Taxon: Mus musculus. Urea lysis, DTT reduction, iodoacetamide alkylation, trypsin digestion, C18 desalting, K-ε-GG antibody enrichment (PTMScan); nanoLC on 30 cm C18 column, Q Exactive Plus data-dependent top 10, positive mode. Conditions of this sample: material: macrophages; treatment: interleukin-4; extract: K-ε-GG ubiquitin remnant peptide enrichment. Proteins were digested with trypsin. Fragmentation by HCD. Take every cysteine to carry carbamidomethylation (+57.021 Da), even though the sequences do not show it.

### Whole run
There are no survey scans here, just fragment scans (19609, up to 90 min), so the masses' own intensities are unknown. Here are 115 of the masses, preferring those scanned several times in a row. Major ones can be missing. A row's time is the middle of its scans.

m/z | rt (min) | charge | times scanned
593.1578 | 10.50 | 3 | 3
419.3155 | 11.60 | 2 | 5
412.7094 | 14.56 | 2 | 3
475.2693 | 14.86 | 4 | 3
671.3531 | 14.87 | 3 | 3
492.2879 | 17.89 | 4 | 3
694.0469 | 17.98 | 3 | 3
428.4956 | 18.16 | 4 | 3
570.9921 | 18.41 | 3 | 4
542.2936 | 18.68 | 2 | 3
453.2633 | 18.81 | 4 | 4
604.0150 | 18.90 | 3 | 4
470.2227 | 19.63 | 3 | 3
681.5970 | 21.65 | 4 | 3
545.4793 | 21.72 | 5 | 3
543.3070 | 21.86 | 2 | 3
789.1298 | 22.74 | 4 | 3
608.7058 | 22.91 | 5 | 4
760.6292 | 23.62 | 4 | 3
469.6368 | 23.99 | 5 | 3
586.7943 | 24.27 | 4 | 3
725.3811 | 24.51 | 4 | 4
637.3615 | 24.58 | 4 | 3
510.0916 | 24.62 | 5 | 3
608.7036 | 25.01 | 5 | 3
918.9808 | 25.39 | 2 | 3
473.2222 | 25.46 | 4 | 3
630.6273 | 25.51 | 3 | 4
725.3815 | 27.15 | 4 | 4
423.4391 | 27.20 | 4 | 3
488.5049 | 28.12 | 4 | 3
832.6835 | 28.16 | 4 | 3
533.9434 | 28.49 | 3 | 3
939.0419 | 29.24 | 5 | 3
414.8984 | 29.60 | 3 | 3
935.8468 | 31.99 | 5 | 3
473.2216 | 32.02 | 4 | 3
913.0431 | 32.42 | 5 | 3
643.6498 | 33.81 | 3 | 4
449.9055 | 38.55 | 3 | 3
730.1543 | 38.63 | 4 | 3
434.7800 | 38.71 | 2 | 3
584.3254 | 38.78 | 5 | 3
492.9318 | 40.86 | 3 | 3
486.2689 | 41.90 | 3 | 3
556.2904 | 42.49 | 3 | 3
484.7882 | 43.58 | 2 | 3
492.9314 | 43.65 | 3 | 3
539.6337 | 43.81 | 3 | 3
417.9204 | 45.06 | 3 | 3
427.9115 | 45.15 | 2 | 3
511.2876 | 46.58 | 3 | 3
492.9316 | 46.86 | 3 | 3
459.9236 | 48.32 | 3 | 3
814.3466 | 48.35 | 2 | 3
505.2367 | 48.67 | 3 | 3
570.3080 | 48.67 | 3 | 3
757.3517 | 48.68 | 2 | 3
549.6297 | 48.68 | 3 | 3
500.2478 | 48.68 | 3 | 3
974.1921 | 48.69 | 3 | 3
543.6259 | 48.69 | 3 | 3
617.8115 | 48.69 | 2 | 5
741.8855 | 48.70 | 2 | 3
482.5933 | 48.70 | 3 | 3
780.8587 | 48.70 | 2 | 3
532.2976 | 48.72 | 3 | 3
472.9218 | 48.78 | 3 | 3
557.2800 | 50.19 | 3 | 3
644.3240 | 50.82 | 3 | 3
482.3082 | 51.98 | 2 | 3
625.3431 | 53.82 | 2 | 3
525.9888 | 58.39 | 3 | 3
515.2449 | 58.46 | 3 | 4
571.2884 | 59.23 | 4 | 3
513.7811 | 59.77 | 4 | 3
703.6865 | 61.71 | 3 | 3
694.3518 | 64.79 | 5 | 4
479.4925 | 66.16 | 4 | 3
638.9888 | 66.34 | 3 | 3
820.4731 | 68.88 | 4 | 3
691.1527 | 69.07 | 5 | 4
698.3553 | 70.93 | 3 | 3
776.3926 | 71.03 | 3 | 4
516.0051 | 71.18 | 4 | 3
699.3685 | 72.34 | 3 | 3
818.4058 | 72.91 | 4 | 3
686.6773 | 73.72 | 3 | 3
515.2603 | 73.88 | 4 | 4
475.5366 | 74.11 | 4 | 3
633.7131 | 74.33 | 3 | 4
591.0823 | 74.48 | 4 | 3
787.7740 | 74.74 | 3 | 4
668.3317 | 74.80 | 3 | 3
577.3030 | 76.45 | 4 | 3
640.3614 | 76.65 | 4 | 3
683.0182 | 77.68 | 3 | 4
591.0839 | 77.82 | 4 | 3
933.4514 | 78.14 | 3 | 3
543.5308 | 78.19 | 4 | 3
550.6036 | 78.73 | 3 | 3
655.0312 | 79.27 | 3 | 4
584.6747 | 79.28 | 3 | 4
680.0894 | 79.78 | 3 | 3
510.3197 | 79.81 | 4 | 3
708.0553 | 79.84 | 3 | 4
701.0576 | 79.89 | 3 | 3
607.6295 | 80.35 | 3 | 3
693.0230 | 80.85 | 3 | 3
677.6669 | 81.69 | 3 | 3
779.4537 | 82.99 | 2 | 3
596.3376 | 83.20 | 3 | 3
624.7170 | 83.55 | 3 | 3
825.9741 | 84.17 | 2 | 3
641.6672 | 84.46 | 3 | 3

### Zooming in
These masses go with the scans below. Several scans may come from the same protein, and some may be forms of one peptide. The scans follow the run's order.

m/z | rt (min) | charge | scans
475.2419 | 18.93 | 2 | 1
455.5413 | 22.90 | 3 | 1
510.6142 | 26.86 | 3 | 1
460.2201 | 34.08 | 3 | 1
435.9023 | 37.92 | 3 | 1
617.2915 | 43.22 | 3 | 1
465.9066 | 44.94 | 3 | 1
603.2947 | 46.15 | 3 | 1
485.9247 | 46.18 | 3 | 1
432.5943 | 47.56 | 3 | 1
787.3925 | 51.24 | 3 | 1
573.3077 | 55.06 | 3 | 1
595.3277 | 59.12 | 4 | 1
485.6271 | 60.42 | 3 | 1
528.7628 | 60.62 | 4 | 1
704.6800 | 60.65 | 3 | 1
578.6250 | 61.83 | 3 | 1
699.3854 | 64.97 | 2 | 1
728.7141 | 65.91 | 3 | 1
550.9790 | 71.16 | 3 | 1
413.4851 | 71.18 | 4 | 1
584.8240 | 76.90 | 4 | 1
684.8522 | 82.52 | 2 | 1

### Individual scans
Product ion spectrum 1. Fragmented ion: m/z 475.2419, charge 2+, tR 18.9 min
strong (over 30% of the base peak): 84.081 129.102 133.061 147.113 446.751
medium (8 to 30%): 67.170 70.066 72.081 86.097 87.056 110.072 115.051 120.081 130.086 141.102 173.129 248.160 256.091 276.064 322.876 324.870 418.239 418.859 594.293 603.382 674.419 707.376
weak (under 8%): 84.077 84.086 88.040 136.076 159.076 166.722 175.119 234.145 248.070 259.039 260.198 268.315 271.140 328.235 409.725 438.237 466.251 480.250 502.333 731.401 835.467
Peak labels: 84.081 = imm. K-NH3, 86.097 = imm. L/I, 88.040 = a(1), 129.102 = y(1)-H2O, 130.086 = y(1)-NH3, 147.113 = y(1), 248.070 = a(2), 260.198 = y(2), 276.064 = b(2), 502.333 = y(3), 603.382 = y(4), 674.419 = y(5)
Possible peptides:
#1 DCATK[GG]LK [firm, 99%]

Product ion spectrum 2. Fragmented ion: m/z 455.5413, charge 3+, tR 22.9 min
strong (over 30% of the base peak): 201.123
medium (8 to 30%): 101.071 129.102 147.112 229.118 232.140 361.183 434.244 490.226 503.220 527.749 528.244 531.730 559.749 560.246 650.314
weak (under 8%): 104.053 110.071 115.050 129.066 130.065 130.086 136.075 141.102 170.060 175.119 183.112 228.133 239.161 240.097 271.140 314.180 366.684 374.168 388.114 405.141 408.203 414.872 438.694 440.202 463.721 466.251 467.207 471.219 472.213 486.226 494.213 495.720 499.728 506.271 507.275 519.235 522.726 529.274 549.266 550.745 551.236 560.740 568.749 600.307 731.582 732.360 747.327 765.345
Peak labels: 101.071 = imm. Q, 104.053 = imm. M, 175.119 = y(1), 201.123 = a(2), 229.118 = b(2), 232.140 = y(2), 361.183 = y(3), 366.684 = y(5) 2+, 405.141 = internal QEM[Oxidation], 408.203 = y(6)-CH4SO 2+, 440.202 = y(6) 2+, 472.213 = y(4)-H2O, 490.226 = y(4), 495.720 = y(7)-H2O 2+, 559.749 = y(8)-H2O 2+, 560.246 = y(8)-H2O 2+ isotope, 568.749 = y(8) 2+, 732.360 = y(5)
Possible peptides:
#1 DLQEM[Oxidation]K[GG]EEGR [firm, 99%]

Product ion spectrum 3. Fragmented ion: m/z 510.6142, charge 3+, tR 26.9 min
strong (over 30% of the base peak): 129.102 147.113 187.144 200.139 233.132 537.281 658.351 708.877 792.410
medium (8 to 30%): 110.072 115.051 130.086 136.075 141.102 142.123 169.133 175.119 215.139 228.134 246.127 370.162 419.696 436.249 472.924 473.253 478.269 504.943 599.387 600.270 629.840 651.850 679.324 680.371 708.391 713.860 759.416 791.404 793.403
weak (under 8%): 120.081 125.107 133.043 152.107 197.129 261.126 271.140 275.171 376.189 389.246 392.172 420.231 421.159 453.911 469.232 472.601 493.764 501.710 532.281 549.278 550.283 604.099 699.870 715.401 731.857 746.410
Peak labels: 129.102 = y(1)-H2O, 130.086 = y(1)-NH3, 147.113 = y(1), 187.144 = a(2), 197.129 = b(2)-H2O, 200.139 = y(2)-H2O, 215.139 = b(2), 275.171 = y(3), 436.249 = y(8) 2+, 493.764 = y(9) 2+, 504.943 = precursor-NH3 3+, 537.281 = y(10) 2+, 658.351 = y(11) 2+, 699.870 = y(12)-H2O 2+, 708.877 = y(12) 2+, 715.401 = y(7)
Possible peptides:
#1 LTK[GG]SDRPELTGAK [firm, 99%]

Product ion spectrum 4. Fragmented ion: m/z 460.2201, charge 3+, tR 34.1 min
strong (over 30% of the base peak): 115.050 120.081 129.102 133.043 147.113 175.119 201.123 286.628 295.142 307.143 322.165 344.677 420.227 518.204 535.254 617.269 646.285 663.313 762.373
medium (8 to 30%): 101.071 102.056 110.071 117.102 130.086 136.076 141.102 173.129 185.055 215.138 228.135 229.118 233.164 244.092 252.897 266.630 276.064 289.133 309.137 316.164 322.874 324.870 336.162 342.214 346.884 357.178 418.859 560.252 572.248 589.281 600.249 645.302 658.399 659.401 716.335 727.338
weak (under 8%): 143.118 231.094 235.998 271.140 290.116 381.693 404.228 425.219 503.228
Peak labels: 101.071 = imm. Q, 129.102 = y(1)-H2O, 130.086 = y(1)-NH3, 133.043 = a(1), 147.113 = y(1), 201.123 = internal DL-CO, 228.135 = internal VQ, 229.118 = internal DL, 244.092 = internal QD, 276.064 = b(2), 289.133 = y(2)-H2O, 290.116 = y(2)-NH3, 307.143 = y(2), 309.137 = b(4) 2+, 342.214 = internal K[GG]V, 357.178 = internal QDL, 381.693 = y(6) 2+, 420.227 = y(3), 518.204 = b(3), 535.254 = y(4), 600.249 = b(4)-NH3, 617.269 = b(4), 645.302 = y(5)-H2O, 646.285 = y(5)-NH3, 663.313 = y(5), 716.335 = b(5), 762.373 = y(6)
Possible peptides:
#1 CDK[GG]VVQDLCK [firm, 99%]

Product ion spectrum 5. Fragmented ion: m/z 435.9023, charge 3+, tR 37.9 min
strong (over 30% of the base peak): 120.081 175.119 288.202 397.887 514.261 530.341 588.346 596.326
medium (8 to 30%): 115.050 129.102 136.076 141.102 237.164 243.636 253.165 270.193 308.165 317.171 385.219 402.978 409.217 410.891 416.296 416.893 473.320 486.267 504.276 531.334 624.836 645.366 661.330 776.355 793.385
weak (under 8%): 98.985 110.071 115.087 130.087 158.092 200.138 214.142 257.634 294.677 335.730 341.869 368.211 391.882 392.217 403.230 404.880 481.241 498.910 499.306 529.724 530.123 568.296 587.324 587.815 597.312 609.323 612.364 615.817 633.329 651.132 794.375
Peak labels: 120.081 = imm. F, 158.092 = y(1)-NH3, 175.119 = y(1), 253.165 = b(2)-NH3, 257.634 = b(4) 2+, 270.193 = b(2), 288.202 = y(2), 385.219 = b(3), 486.267 = a(4), 514.261 = b(4), 530.341 = y(3), 645.366 = y(4), 661.330 = b(5), 776.355 = b(6)
Possible peptides:
#1 IRDEFDK[GG]LR [firm, 99%]

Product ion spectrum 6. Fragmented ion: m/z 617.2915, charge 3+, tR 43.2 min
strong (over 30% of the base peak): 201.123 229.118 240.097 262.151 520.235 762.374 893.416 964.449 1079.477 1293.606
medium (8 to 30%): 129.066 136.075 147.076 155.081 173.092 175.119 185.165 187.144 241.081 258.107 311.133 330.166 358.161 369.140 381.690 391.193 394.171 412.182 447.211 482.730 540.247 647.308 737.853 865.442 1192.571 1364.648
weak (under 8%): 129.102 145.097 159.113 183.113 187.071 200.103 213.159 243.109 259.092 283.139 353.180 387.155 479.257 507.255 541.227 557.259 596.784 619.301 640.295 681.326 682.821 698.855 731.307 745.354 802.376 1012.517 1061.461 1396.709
Peak labels: 145.097 = internal AT-CO, 155.081 = internal AT-H2O, 173.092 = internal AT, 175.119 = y(1), 187.071 = internal DA, 200.103 = internal QA, 201.123 = a(2), 229.118 = b(2), 240.097 = internal EQ-H2O, 241.081 = internal EE-H2O, 258.107 = internal EQ, 259.092 = internal EE, 262.151 = y(2), 330.166 = a(3), 358.161 = b(3), 381.690 = y(5) 2+, 391.193 = y(3), 447.211 = y(6) 2+, 482.730 = y(7) 2+, 520.235 = y(4), 540.247 = y(8) 2+, 557.259 = b(5), 596.784 = y(9) 2+, 640.295 = b(6)-H2O, 647.308 = y(10) 2+, 682.821 = y(11) 2+, 737.853 = y(12)-H2O 2+, 762.374 = y(5), 802.376 = y(13)-H2O 2+, 893.416 = y(6), 964.449 = y(7), 1061.461 = y(8)-H2O, 1079.477 = y(8), 1192.571 = y(9), 1293.606 = y(10), 1364.648 = y(11)
Possible peptides:
#1 VEEQATLDAMK[GG]EESR [firm, 99%]

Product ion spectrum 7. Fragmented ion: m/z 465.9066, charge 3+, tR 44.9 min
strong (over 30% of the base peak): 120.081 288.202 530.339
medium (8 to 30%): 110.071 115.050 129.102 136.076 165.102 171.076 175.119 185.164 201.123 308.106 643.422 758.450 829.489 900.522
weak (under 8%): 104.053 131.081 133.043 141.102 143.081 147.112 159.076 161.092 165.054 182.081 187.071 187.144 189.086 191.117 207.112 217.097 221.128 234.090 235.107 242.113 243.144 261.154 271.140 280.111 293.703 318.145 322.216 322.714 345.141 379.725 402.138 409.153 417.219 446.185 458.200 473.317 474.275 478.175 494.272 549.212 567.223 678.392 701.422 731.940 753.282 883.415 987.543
Peak labels: 120.081 = imm. F, 131.081 = internal SA-CO, 133.043 = imm. C(cam), 143.081 = internal AA, 159.076 = internal SA, 161.092 = internal TS-CO, 171.076 = internal TS-H2O, 175.119 = y(1), 187.071 = internal AD, 189.086 = internal TS, 280.111 = a(2), 288.202 = y(2), 308.106 = b(2), 322.216 = y(4) 2+, 345.141 = internal SAAD, 379.725 = y(5) 2+, 409.153 = b(3), 478.175 = b(4)-H2O, 530.339 = y(3), 549.212 = b(5)-H2O, 567.223 = b(5), 643.422 = y(4), 753.282 = b(7), 758.450 = y(5), 829.489 = y(6), 900.522 = y(7)
Possible peptides:
#1 FCTSAADLK[GG]IR [firm, 99%]

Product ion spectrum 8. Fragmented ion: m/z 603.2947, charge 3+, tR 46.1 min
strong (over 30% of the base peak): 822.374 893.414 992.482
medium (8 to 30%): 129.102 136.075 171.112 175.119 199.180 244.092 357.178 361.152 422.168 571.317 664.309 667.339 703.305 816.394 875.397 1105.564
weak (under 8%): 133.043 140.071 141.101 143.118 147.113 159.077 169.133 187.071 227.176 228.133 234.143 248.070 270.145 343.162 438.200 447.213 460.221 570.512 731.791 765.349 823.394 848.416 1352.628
Peak labels: 129.102 = y(1)-H2O, 133.043 = imm. C(cam), 143.118 = a(2), 147.113 = y(1), 159.077 = internal GT, 171.112 = b(2), 187.071 = internal GE, 228.133 = b(3), 244.092 = internal GGE, 248.070 = internal SC, 343.162 = internal GGEV, 357.178 = b(4), 361.152 = internal SCL, 422.168 = y(3), 438.200 = y(7)-H2O 2+, 447.213 = y(7) 2+, 460.221 = internal VSCL, 664.309 = y(4), 703.305 = b(7), 765.349 = y(5), 816.394 = b(8), 822.374 = y(6), 875.397 = y(7)-H2O, 893.414 = y(7), 992.482 = y(8), 1105.564 = y(9), 1352.628 = y(11)
Possible peptides:
#1 LGGEVSCLVAGTK[GG]CDK [firm, 99%]

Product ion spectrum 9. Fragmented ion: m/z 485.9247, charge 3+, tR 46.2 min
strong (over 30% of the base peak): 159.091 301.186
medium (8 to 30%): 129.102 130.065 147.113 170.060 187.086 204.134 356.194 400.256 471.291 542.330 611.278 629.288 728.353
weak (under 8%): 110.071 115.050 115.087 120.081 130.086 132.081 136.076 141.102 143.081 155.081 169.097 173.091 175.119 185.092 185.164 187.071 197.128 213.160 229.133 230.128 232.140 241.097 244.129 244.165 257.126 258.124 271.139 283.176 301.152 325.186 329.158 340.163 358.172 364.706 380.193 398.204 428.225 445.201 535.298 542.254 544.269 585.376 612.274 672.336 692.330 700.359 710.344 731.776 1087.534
Peak labels: 115.087 = internal AA-CO, 129.102 = y(1)-H2O, 130.086 = y(1)-NH3, 143.081 = internal AA, 147.113 = y(1), 155.081 = internal PG, 159.091 = imm. W, 185.092 = internal SP, 197.128 = internal VP, 204.134 = y(2), 230.128 = internal WA-CO, 258.124 = internal WA, 283.176 = y(3)-H2O, 301.186 = y(3), 325.186 = internal AVPG, 329.158 = internal WAA, 340.163 = b(2)-H2O, 356.194 = y(7)-NH3 2+, 358.172 = b(2), 364.706 = y(7) 2+, 400.256 = y(4), 428.225 = internal VWAA, 445.201 = b(3), 471.291 = y(5), 542.254 = b(4), 542.330 = y(6), 611.278 = b(5)-H2O, 629.288 = b(5), 700.359 = a(6), 710.344 = b(6)-H2O, 728.353 = b(6)
Possible peptides:
#1 K[GG]DSPSVWAAVPGK [firm, 99%]

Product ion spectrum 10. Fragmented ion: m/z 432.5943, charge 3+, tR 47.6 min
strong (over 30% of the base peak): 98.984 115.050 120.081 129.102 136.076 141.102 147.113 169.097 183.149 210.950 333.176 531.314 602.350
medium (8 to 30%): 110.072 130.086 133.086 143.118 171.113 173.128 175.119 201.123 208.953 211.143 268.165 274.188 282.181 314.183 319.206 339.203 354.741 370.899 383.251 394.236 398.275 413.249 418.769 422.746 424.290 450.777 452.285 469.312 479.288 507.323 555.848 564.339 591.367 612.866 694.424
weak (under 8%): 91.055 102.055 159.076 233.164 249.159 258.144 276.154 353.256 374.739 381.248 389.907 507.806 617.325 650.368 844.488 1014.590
Peak labels: 102.055 = imm. E, 129.102 = y(1)-H2O, 130.086 = y(1)-NH3, 141.102 = a(2), 143.118 = internal LG-CO, 147.113 = y(1), 169.097 = b(2), 171.113 = internal LG, 183.149 = internal PL-CO, 211.143 = internal PL, 258.144 = y(2)-H2O, 268.165 = internal PLG, 276.154 = y(2), 282.181 = b(3), 314.183 = internal K[GG]A, 333.176 = y(3), 339.203 = b(4), 381.248 = internal PLGL, 413.249 = internal GLK[GG], 422.746 = y(7) 2+, 424.290 = a(5), 452.285 = b(5), 479.288 = y(8) 2+, 507.806 = y(9) 2+, 531.314 = y(5), 564.339 = y(10) 2+, 602.350 = y(6), 612.866 = y(11) 2+, 694.424 = b(6), 844.488 = y(7), 1014.590 = y(9)
Possible peptides:
#1 APLGLK[GG]AVVGEK [firm, 98%]

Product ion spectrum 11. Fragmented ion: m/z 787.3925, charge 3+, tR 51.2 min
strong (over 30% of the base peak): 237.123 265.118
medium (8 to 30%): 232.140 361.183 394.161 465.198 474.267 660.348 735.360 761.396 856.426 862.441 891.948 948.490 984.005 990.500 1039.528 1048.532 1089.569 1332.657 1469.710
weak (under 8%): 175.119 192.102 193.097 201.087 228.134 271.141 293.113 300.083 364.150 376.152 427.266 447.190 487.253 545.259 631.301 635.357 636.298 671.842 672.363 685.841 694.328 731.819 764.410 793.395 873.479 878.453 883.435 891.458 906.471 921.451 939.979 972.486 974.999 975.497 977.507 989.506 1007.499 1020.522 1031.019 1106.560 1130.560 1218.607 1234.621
Peak labels: 175.119 = y(1), 201.087 = internal EA, 228.134 = internal VQ, 232.140 = y(2), 237.123 = a(2), 265.118 = b(2), 293.113 = internal YE, 361.183 = y(3), 364.150 = internal YEA, 376.152 = b(3)-H2O, 394.161 = b(3), 427.266 = internal IAK[GG], 447.190 = b(4)-H2O, 465.198 = b(4), 474.267 = y(4), 631.301 = b(6)-H2O, 636.298 = b(10) 2+, 660.348 = y(5), 685.841 = b(11) 2+, 735.360 = y(12) 2+, 761.396 = y(6), 856.426 = y(13) 2+, 862.441 = y(7), 883.435 = y(14)-NH3 2+, 891.458 = b(7), 891.948 = y(14) 2+, 939.979 = y(15)-NH3 2+, 948.490 = y(15) 2+, 972.486 = y(8)-H2O, 974.999 = y(16)-H2O 2+, 975.497 = y(16)-NH3 2+, 984.005 = y(16) 2+, 990.500 = y(8), 1039.528 = y(17)-H2O 2+, 1048.532 = y(17) 2+, 1089.569 = y(9), 1218.607 = y(10), 1332.657 = y(11), 1469.710 = y(12)
Possible peptides:
#1 TYEAIAK[GG]HNEVQTTWLEGR [firm, 99%]

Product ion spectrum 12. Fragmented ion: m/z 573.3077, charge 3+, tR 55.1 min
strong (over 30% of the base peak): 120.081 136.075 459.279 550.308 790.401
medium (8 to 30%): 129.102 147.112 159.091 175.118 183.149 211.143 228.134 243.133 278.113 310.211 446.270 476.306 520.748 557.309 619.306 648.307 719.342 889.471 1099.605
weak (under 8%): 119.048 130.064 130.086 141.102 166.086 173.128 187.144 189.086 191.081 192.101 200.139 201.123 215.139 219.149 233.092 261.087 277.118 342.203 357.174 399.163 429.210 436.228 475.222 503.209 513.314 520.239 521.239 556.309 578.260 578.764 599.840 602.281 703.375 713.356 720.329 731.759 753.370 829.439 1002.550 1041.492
Peak labels: 129.102 = y(1)-H2O, 130.086 = y(1)-NH3, 136.075 = imm. Y, 147.112 = y(1), 183.149 = internal PL-CO, 200.139 = internal NL-CO, 211.143 = internal PL, 215.139 = internal LE-CO, 228.134 = internal NL, 243.133 = internal LE, 261.087 = b(2)-NH3, 278.113 = b(2), 310.211 = internal VPL, 342.203 = internal LEV, 357.174 = internal NLE, 436.228 = y(7)-H2O 2+, 446.270 = y(3), 503.209 = b(4)-NH3, 520.239 = b(4), 550.308 = y(9) 2+, 599.840 = y(10) 2+, 602.281 = b(5)-NH3, 619.306 = b(5), 703.375 = y(5), 790.401 = y(6), 829.439 = b(7), 889.471 = y(7), 1002.550 = y(8), 1099.605 = y(9)
Possible peptides:
#1 YNLEVPLVSEQGK[GG]K [firm, 99%]

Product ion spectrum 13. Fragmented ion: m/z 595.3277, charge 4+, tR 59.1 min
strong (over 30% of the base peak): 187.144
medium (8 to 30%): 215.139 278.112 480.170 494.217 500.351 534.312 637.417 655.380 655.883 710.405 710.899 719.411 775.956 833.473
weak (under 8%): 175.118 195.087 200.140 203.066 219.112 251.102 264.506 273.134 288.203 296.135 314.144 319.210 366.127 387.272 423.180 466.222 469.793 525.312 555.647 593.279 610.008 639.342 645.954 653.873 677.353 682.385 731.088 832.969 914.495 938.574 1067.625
Peak labels: -
Possible peptides: unidentified

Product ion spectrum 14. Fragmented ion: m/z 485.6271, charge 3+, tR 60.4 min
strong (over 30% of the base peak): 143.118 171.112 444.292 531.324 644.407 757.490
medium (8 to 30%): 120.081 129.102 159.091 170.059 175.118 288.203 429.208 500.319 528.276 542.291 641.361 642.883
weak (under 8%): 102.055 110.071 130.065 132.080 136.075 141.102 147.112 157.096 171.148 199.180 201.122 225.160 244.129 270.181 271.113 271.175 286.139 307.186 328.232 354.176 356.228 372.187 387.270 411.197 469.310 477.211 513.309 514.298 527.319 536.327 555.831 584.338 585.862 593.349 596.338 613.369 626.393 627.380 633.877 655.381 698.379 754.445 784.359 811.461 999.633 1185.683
Peak labels: 102.055 = imm. E, 129.102 = internal VG-CO, 143.118 = a(2), 157.096 = internal VG, 171.112 = b(2), 175.118 = y(1), 201.122 = internal LS, 244.129 = internal SGV, 270.181 = b(3), 271.175 = y(2)-NH3, 286.139 = internal VGE, 288.203 = y(2), 328.232 = internal K[GG]I-CO, 354.176 = internal EK[GG]-H2O, 356.228 = internal K[GG]I, 372.187 = internal EK[GG], 387.270 = y(3), 411.197 = internal GEK[GG]-H2O, 429.208 = internal GEK[GG], 444.292 = y(4), 469.310 = internal K[GG]IL, 500.319 = y(8) 2+, 513.309 = y(5)-H2O, 514.298 = y(5)-NH3, 528.276 = internal VGEK[GG], 531.324 = y(5), 542.291 = internal GEK[GG]I, 555.831 = y(9)-H2O 2+, 584.338 = b(11) 2+, 593.349 = y(10) 2+, 626.393 = y(6)-H2O, 627.380 = y(6)-NH3, 633.877 = y(11)-H2O 2+, 642.883 = y(11) 2+, 644.407 = y(6), 698.379 = b(6), 757.490 = y(7), 811.461 = b(7), 999.633 = y(8), 1185.683 = y(10)
Possible peptides:
#1 AVVGEK[GG]ILSGVIR [firm, 99%]

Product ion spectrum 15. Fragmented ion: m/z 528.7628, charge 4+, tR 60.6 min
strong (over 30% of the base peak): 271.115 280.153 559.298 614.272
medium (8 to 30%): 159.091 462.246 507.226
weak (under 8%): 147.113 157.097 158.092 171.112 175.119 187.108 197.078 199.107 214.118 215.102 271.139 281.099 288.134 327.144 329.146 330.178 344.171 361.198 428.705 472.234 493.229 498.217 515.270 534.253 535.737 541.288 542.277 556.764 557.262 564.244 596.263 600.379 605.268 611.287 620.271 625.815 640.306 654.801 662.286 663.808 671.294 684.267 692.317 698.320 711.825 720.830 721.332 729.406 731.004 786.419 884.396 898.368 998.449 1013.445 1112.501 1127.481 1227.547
Peak labels: 157.097 = internal VG, 158.092 = y(1)-NH3, 159.091 = imm. W, 171.112 = internal GL, 175.119 = y(1), 187.108 = internal VD-CO, 199.107 = internal PT, 214.118 = internal VGG, 215.102 = internal VD, 280.153 = y(4) 2+, 288.134 = internal TW, 329.146 = internal DVGG, 330.178 = b(2), 344.171 = y(2)-NH3, 361.198 = y(2), 462.246 = y(3), 498.217 = b(8)-H2O 2+, 507.226 = b(8) 2+, 541.288 = y(4)-H2O, 542.277 = y(4)-NH3, 556.764 = b(9) 2+, 557.262 = b(9) 2+ isotope, 559.298 = y(4), 605.268 = b(10)-H2O 2+, 611.287 = b(5), 614.272 = b(10) 2+, 654.801 = b(11)-H2O 2+, 663.808 = b(11) 2+, 692.317 = b(12) 2+, 698.320 = b(6), 711.825 = b(13)-H2O 2+, 720.830 = b(13) 2+, 721.332 = b(13) 2+ isotope, 729.406 = y(6), 786.419 = y(7), 884.396 = b(7), 1013.445 = b(8), 1112.501 = b(9), 1227.547 = b(10)
Possible peptides:
#1 SK[GG]GSHSWEVDVGGLPTWR [firm, 99%]

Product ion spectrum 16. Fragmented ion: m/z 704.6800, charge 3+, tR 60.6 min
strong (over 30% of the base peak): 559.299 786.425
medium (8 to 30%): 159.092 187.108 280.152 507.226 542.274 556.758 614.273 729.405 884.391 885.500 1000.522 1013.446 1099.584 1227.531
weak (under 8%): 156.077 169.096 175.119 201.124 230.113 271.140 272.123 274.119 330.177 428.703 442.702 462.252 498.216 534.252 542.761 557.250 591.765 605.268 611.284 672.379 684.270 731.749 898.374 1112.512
Same neutral mass as scan 15, at another charge and at about the same time. The peaks in common include that scan's b(10), b(10) 2+, y(1), y(3), y(4), y(4) 2+, y(6) and y(7).
Peak labels: 159.092 = imm. W, 175.119 = y(1), 272.123 = internal DVG, 274.119 = internal SW, 280.152 = y(4) 2+, 330.177 = b(2), 442.702 = b(7) 2+, 462.252 = y(3), 498.216 = b(8)-H2O 2+, 507.226 = b(8) 2+, 542.274 = y(4)-NH3, 556.758 = b(9) 2+, 559.299 = y(4), 605.268 = b(10)-H2O 2+, 611.284 = b(5), 614.273 = b(10) 2+, 672.379 = y(5), 729.405 = y(6), 786.425 = y(7), 884.391 = b(7), 885.500 = y(8), 1000.522 = y(9), 1013.446 = b(8), 1099.584 = y(10), 1112.512 = b(9), 1227.531 = b(10)
Possible peptides:
#1 SK[GG]GSHSWEVDVGGLPTWR [firm, 99%]

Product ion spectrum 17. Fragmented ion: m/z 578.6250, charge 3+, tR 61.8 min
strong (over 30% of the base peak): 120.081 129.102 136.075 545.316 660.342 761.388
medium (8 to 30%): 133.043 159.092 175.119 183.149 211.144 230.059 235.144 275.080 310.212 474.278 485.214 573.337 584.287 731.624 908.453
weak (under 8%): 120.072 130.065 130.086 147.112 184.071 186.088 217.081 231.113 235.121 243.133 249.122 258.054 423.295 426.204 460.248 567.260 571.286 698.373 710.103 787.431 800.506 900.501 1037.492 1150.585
Peak labels: 120.081 = imm. F, 133.043 = a(1), 175.119 = y(1), 183.149 = internal PL-CO, 211.144 = internal PL, 217.081 = internal TD, 231.113 = internal FT-H2O, 243.133 = internal LE, 249.122 = internal FT, 258.054 = b(2)-NH3, 275.080 = b(2), 310.212 = internal PLV, 423.295 = internal PLVL, 474.278 = y(3), 485.214 = b(4), 545.316 = y(4), 567.260 = b(5)-NH3, 584.287 = b(5), 660.342 = y(5), 761.388 = y(6), 908.453 = y(7), 1037.492 = y(8), 1150.585 = y(9)
Possible peptides:
#1 CNPLVLEFTDAGK[GG]R [firm, 99%]

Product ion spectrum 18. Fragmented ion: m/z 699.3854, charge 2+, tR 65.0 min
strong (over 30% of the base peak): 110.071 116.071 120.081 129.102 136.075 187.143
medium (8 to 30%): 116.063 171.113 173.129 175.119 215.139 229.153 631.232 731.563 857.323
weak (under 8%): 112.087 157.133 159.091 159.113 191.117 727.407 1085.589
Peak labels: 116.071 = y(1), 187.143 = a(2), 215.139 = b(2), 229.153 = y(2)
Possible peptides:
#1 TLDQK[GG]LEGVALP [good, 90%]

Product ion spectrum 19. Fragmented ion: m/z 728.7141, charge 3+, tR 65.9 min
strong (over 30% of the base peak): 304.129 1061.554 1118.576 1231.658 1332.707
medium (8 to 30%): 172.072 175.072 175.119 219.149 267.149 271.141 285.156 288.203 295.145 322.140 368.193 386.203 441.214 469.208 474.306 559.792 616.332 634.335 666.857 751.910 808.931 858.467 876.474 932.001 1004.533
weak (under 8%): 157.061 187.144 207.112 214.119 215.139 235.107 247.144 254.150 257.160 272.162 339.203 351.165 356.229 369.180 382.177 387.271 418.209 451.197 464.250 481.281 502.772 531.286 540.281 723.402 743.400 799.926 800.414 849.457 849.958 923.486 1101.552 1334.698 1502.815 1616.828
Peak labels: 157.061 = b(2)-H2O, 172.072 = internal NG, 175.072 = b(2), 175.119 = y(1), 187.144 = internal LT-CO, 207.112 = internal SF-CO, 214.119 = internal VN, 215.139 = internal LT, 219.149 = internal FV-CO, 235.107 = internal SF, 247.144 = internal FV, 254.150 = internal GLT-H2O, 267.149 = internal FF-CO, 271.141 = internal VNG, 272.162 = internal GLT, 285.156 = internal NGL, 288.203 = y(2), 295.145 = internal FF, 304.129 = b(3)-H2O, 322.140 = b(3), 382.177 = internal SFF, 386.203 = internal NGLT, 387.271 = y(3), 418.209 = internal FVNG, 441.214 = a(4), 451.197 = b(4)-H2O, 469.208 = b(4), 474.306 = y(4), 502.772 = y(7) 2+, 531.286 = y(8) 2+, 559.792 = y(9) 2+, 616.332 = y(10) 2+, 634.335 = y(5), 666.857 = y(11) 2+, 723.402 = y(12) 2+, 743.400 = y(13)-NH3 2+, 751.910 = y(13) 2+, 799.926 = y(14)-H2O 2+, 800.414 = y(14)-NH3 2+, 808.931 = y(14) 2+, 849.457 = y(15)-H2O 2+, 849.958 = y(15)-NH3 2+, 858.467 = y(15) 2+, 876.474 = y(6), 923.486 = y(16)-NH3 2+, 932.001 = y(16) 2+, 1004.533 = y(7), 1061.554 = y(8), 1101.552 = y(9)-NH3, 1118.576 = y(9), 1231.658 = y(10), 1332.707 = y(11), 1502.815 = y(13)
Possible peptides:
#1 SSFFVNGLTLGGQK[GG]CSVIR [firm, 99%]

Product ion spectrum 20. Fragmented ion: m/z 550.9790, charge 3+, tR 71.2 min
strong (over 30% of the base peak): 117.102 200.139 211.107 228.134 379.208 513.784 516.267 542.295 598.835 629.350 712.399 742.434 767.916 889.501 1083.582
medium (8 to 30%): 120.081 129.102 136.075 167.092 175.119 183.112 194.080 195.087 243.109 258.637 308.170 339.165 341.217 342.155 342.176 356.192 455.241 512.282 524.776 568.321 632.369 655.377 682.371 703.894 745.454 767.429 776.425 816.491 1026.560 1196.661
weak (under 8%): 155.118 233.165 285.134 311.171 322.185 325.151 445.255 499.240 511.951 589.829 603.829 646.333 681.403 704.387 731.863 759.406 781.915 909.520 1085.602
Peak labels: 120.081 = imm. F, 167.092 = internal GH-CO, 175.119 = y(1), 195.087 = internal GH, 200.139 = a(2), 211.107 = b(2)-NH3, 228.134 = b(2), 243.109 = internal QN, 258.637 = y(4) 2+, 285.134 = internal HF, 308.170 = internal LGH, 322.185 = y(2), 325.151 = b(3)-NH3, 341.217 = internal NLL, 342.155 = internal GHF, 342.176 = b(3), 356.192 = internal QNL, 379.208 = y(3), 445.255 = y(7) 2+, 455.241 = internal LGHF, 499.240 = y(4)-NH3, 513.784 = y(8) 2+, 516.267 = y(4), 542.295 = y(9) 2+, 598.835 = y(10) 2+, 629.350 = y(5), 655.377 = y(11) 2+, 712.399 = y(12) 2+, 742.434 = y(6), 767.916 = y(13)-NH3 2+, 776.425 = y(13) 2+, 889.501 = y(7), 1026.560 = y(8), 1083.582 = y(9), 1196.661 = y(10)
Possible peptides:
#1 VQNLLGHFLIHGFR [firm, 99%]

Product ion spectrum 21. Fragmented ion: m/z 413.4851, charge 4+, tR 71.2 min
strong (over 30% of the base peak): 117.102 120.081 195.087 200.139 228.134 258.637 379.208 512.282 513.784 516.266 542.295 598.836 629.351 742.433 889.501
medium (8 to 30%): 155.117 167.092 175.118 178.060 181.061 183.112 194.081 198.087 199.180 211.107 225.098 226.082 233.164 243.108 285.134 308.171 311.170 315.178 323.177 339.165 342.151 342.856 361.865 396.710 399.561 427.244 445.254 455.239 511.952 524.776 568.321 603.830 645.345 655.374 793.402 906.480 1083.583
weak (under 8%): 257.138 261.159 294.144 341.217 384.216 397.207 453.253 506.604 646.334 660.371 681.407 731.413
The same neutral mass as scan 20, in a different charge state and at about the same time. Shared peaks include scan 20's y(6), y(7), y(7) 2+, y(8) 2+, y(9), y(9) 2+, y(10) 2+ and y(11) 2+.
Peak labels: 120.081 = imm. F, 167.092 = internal GH-CO, 175.118 = y(1), 195.087 = internal GH, 200.139 = a(2), 211.107 = b(2)-NH3, 228.134 = b(2), 233.164 = internal FL-CO, 243.108 = internal QN, 257.138 = internal HF-CO, 258.637 = y(4) 2+, 261.159 = internal FL, 285.134 = internal HF, 308.171 = internal LGH, 315.178 = y(5) 2+, 341.217 = internal NLL, 342.856 = y(8) 3+, 361.865 = y(9) 3+, 379.208 = y(3), 399.561 = y(10) 3+, 445.254 = y(7) 2+, 455.239 = internal LGHF, 513.784 = y(8) 2+, 516.266 = y(4), 542.295 = y(9) 2+, 598.836 = y(10) 2+, 629.351 = y(5), 655.374 = y(11) 2+, 742.433 = y(6), 889.501 = y(7), 1083.583 = y(9)
Possible peptides:
#1 VQNLLGHFLIHGFR [firm, 99%]

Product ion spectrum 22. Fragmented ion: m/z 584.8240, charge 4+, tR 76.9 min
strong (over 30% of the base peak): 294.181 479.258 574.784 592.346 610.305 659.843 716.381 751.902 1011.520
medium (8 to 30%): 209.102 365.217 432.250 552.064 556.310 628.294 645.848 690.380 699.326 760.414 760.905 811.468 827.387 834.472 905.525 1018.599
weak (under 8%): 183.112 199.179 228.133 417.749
Peak labels: 183.112 = y(3) 2+, 209.102 = internal AH, 228.133 = internal LN, 294.181 = y(2), 365.217 = y(3), 417.749 = y(6) 2+, 479.258 = y(4), 574.784 = b(11) 2+, 592.346 = y(5), 610.305 = b(12) 2+, 628.294 = b(6), 659.843 = b(13) 2+, 699.326 = b(7), 716.381 = b(14) 2+, 751.902 = b(15) 2+, 827.387 = b(8), 834.472 = y(6), 905.525 = y(7), 1011.520 = b(10), 1018.599 = y(8)
Possible peptides:
#1 KGPEDTAQLAHAVLAK[GG]LNAFK [firm, 99%]

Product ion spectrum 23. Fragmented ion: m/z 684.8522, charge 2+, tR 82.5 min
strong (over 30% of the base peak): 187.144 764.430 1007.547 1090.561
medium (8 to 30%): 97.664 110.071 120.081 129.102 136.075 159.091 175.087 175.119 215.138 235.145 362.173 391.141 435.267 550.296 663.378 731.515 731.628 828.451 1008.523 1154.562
Peak labels: 120.081 = imm. F, 159.091 = imm. W, 175.119 = y(1), 187.144 = a(2), 215.138 = b(2), 362.173 = b(3), 391.141 = internal M[Oxidation]GW, 435.267 = y(3), 550.296 = y(4), 663.378 = y(5), 764.430 = y(6), 1090.561 = y(9)-CH4SO, 1154.562 = y(9)
Possible peptides:
#1 TIM[Oxidation]GWTLDFLR [firm, 99%]

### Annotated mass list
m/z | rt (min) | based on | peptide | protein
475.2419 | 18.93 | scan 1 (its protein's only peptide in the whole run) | DCATK[GG]LK | N4bp2 (rests on one peptide)
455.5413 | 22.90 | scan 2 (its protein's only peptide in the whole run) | DLQEM[Oxidation]K[GG]EEGR | Slc2a1 (rests on one peptide)
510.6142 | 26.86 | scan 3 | LTK[GG]SDRPELTGAK | Etfa
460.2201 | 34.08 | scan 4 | CDK[GG]VVQDLCK | Etfa
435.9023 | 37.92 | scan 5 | IRDEFDK[GG]LR | Trim35
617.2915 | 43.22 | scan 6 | VEEQATLDAMK[GG]EESR | Trim35
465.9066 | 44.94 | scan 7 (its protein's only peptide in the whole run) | FCTSAADLK[GG]IR | Nup37 (rests on one peptide)
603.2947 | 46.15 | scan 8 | LGGEVSCLVAGTK[GG]CDK | Etfa
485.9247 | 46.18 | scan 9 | K[GG]DSPSVWAAVPGK | Pfn1
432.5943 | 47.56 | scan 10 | APLGLK[GG]AVVGEK | Stxbp2 (or a close relative)
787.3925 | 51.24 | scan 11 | TYEAIAK[GG]HNEVQTTWLEGR | Trim35
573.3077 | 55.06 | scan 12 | YNLEVPLVSEQGK[GG]K | Fcgr1
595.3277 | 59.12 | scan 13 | unassigned | -
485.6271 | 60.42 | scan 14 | AVVGEK[GG]ILSGVIR | Stxbp2
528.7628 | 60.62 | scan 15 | SK[GG]GSHSWEVDVGGLPTWR | Trim35
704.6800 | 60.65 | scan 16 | SK[GG]GSHSWEVDVGGLPTWR | Trim35
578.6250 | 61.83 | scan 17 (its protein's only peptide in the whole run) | CNPLVLEFTDAGK[GG]R | env (rests on one peptide)
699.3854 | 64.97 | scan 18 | TLDQK[GG]LEGVALP | Stxbp2
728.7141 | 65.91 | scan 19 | SSFFVNGLTLGGQK[GG]CSVIR | Pfn1
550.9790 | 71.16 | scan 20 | VQNLLGHFLIHGFR | Wdr6
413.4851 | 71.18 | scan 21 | VQNLLGHFLIHGFR | Wdr6
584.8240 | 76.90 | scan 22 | KGPEDTAQLAHAVLAK[GG]LNAFK | Stxbp2
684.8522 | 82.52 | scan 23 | TIM[Oxidation]GWTLDFLR | Bax

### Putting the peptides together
- Scans 3, 4 and 8: 3 peptides of Electron transfer flavoprotein subunit alpha, mitochondrial (Etfa, Q99LC5). These scans cover residues 47-69 and 204-216 of its 333 residues.
- Scans 5, 6, 11, 15 and 16: 4 peptides of E3 ubiquitin-protein ligase TRIM35 (Trim35, Q8C006). These scans cover residues 168-195, 200-214 and 352-369 of its 501 residues.
- Scans 9 and 19: 2 peptides of Profilin-1 (Pfn1, P62962). These scans cover residues 26-38 and 57-75 of its 140 residues.
- Scans 10, 14, 18 and 22: 4 peptides of Syntaxin-binding protein 2 (Stxbp2, Q64324). These scans cover residues 2-20, 193-213 and 582-593 of its 593 residues. 1 of the peptides could also come from a close relative.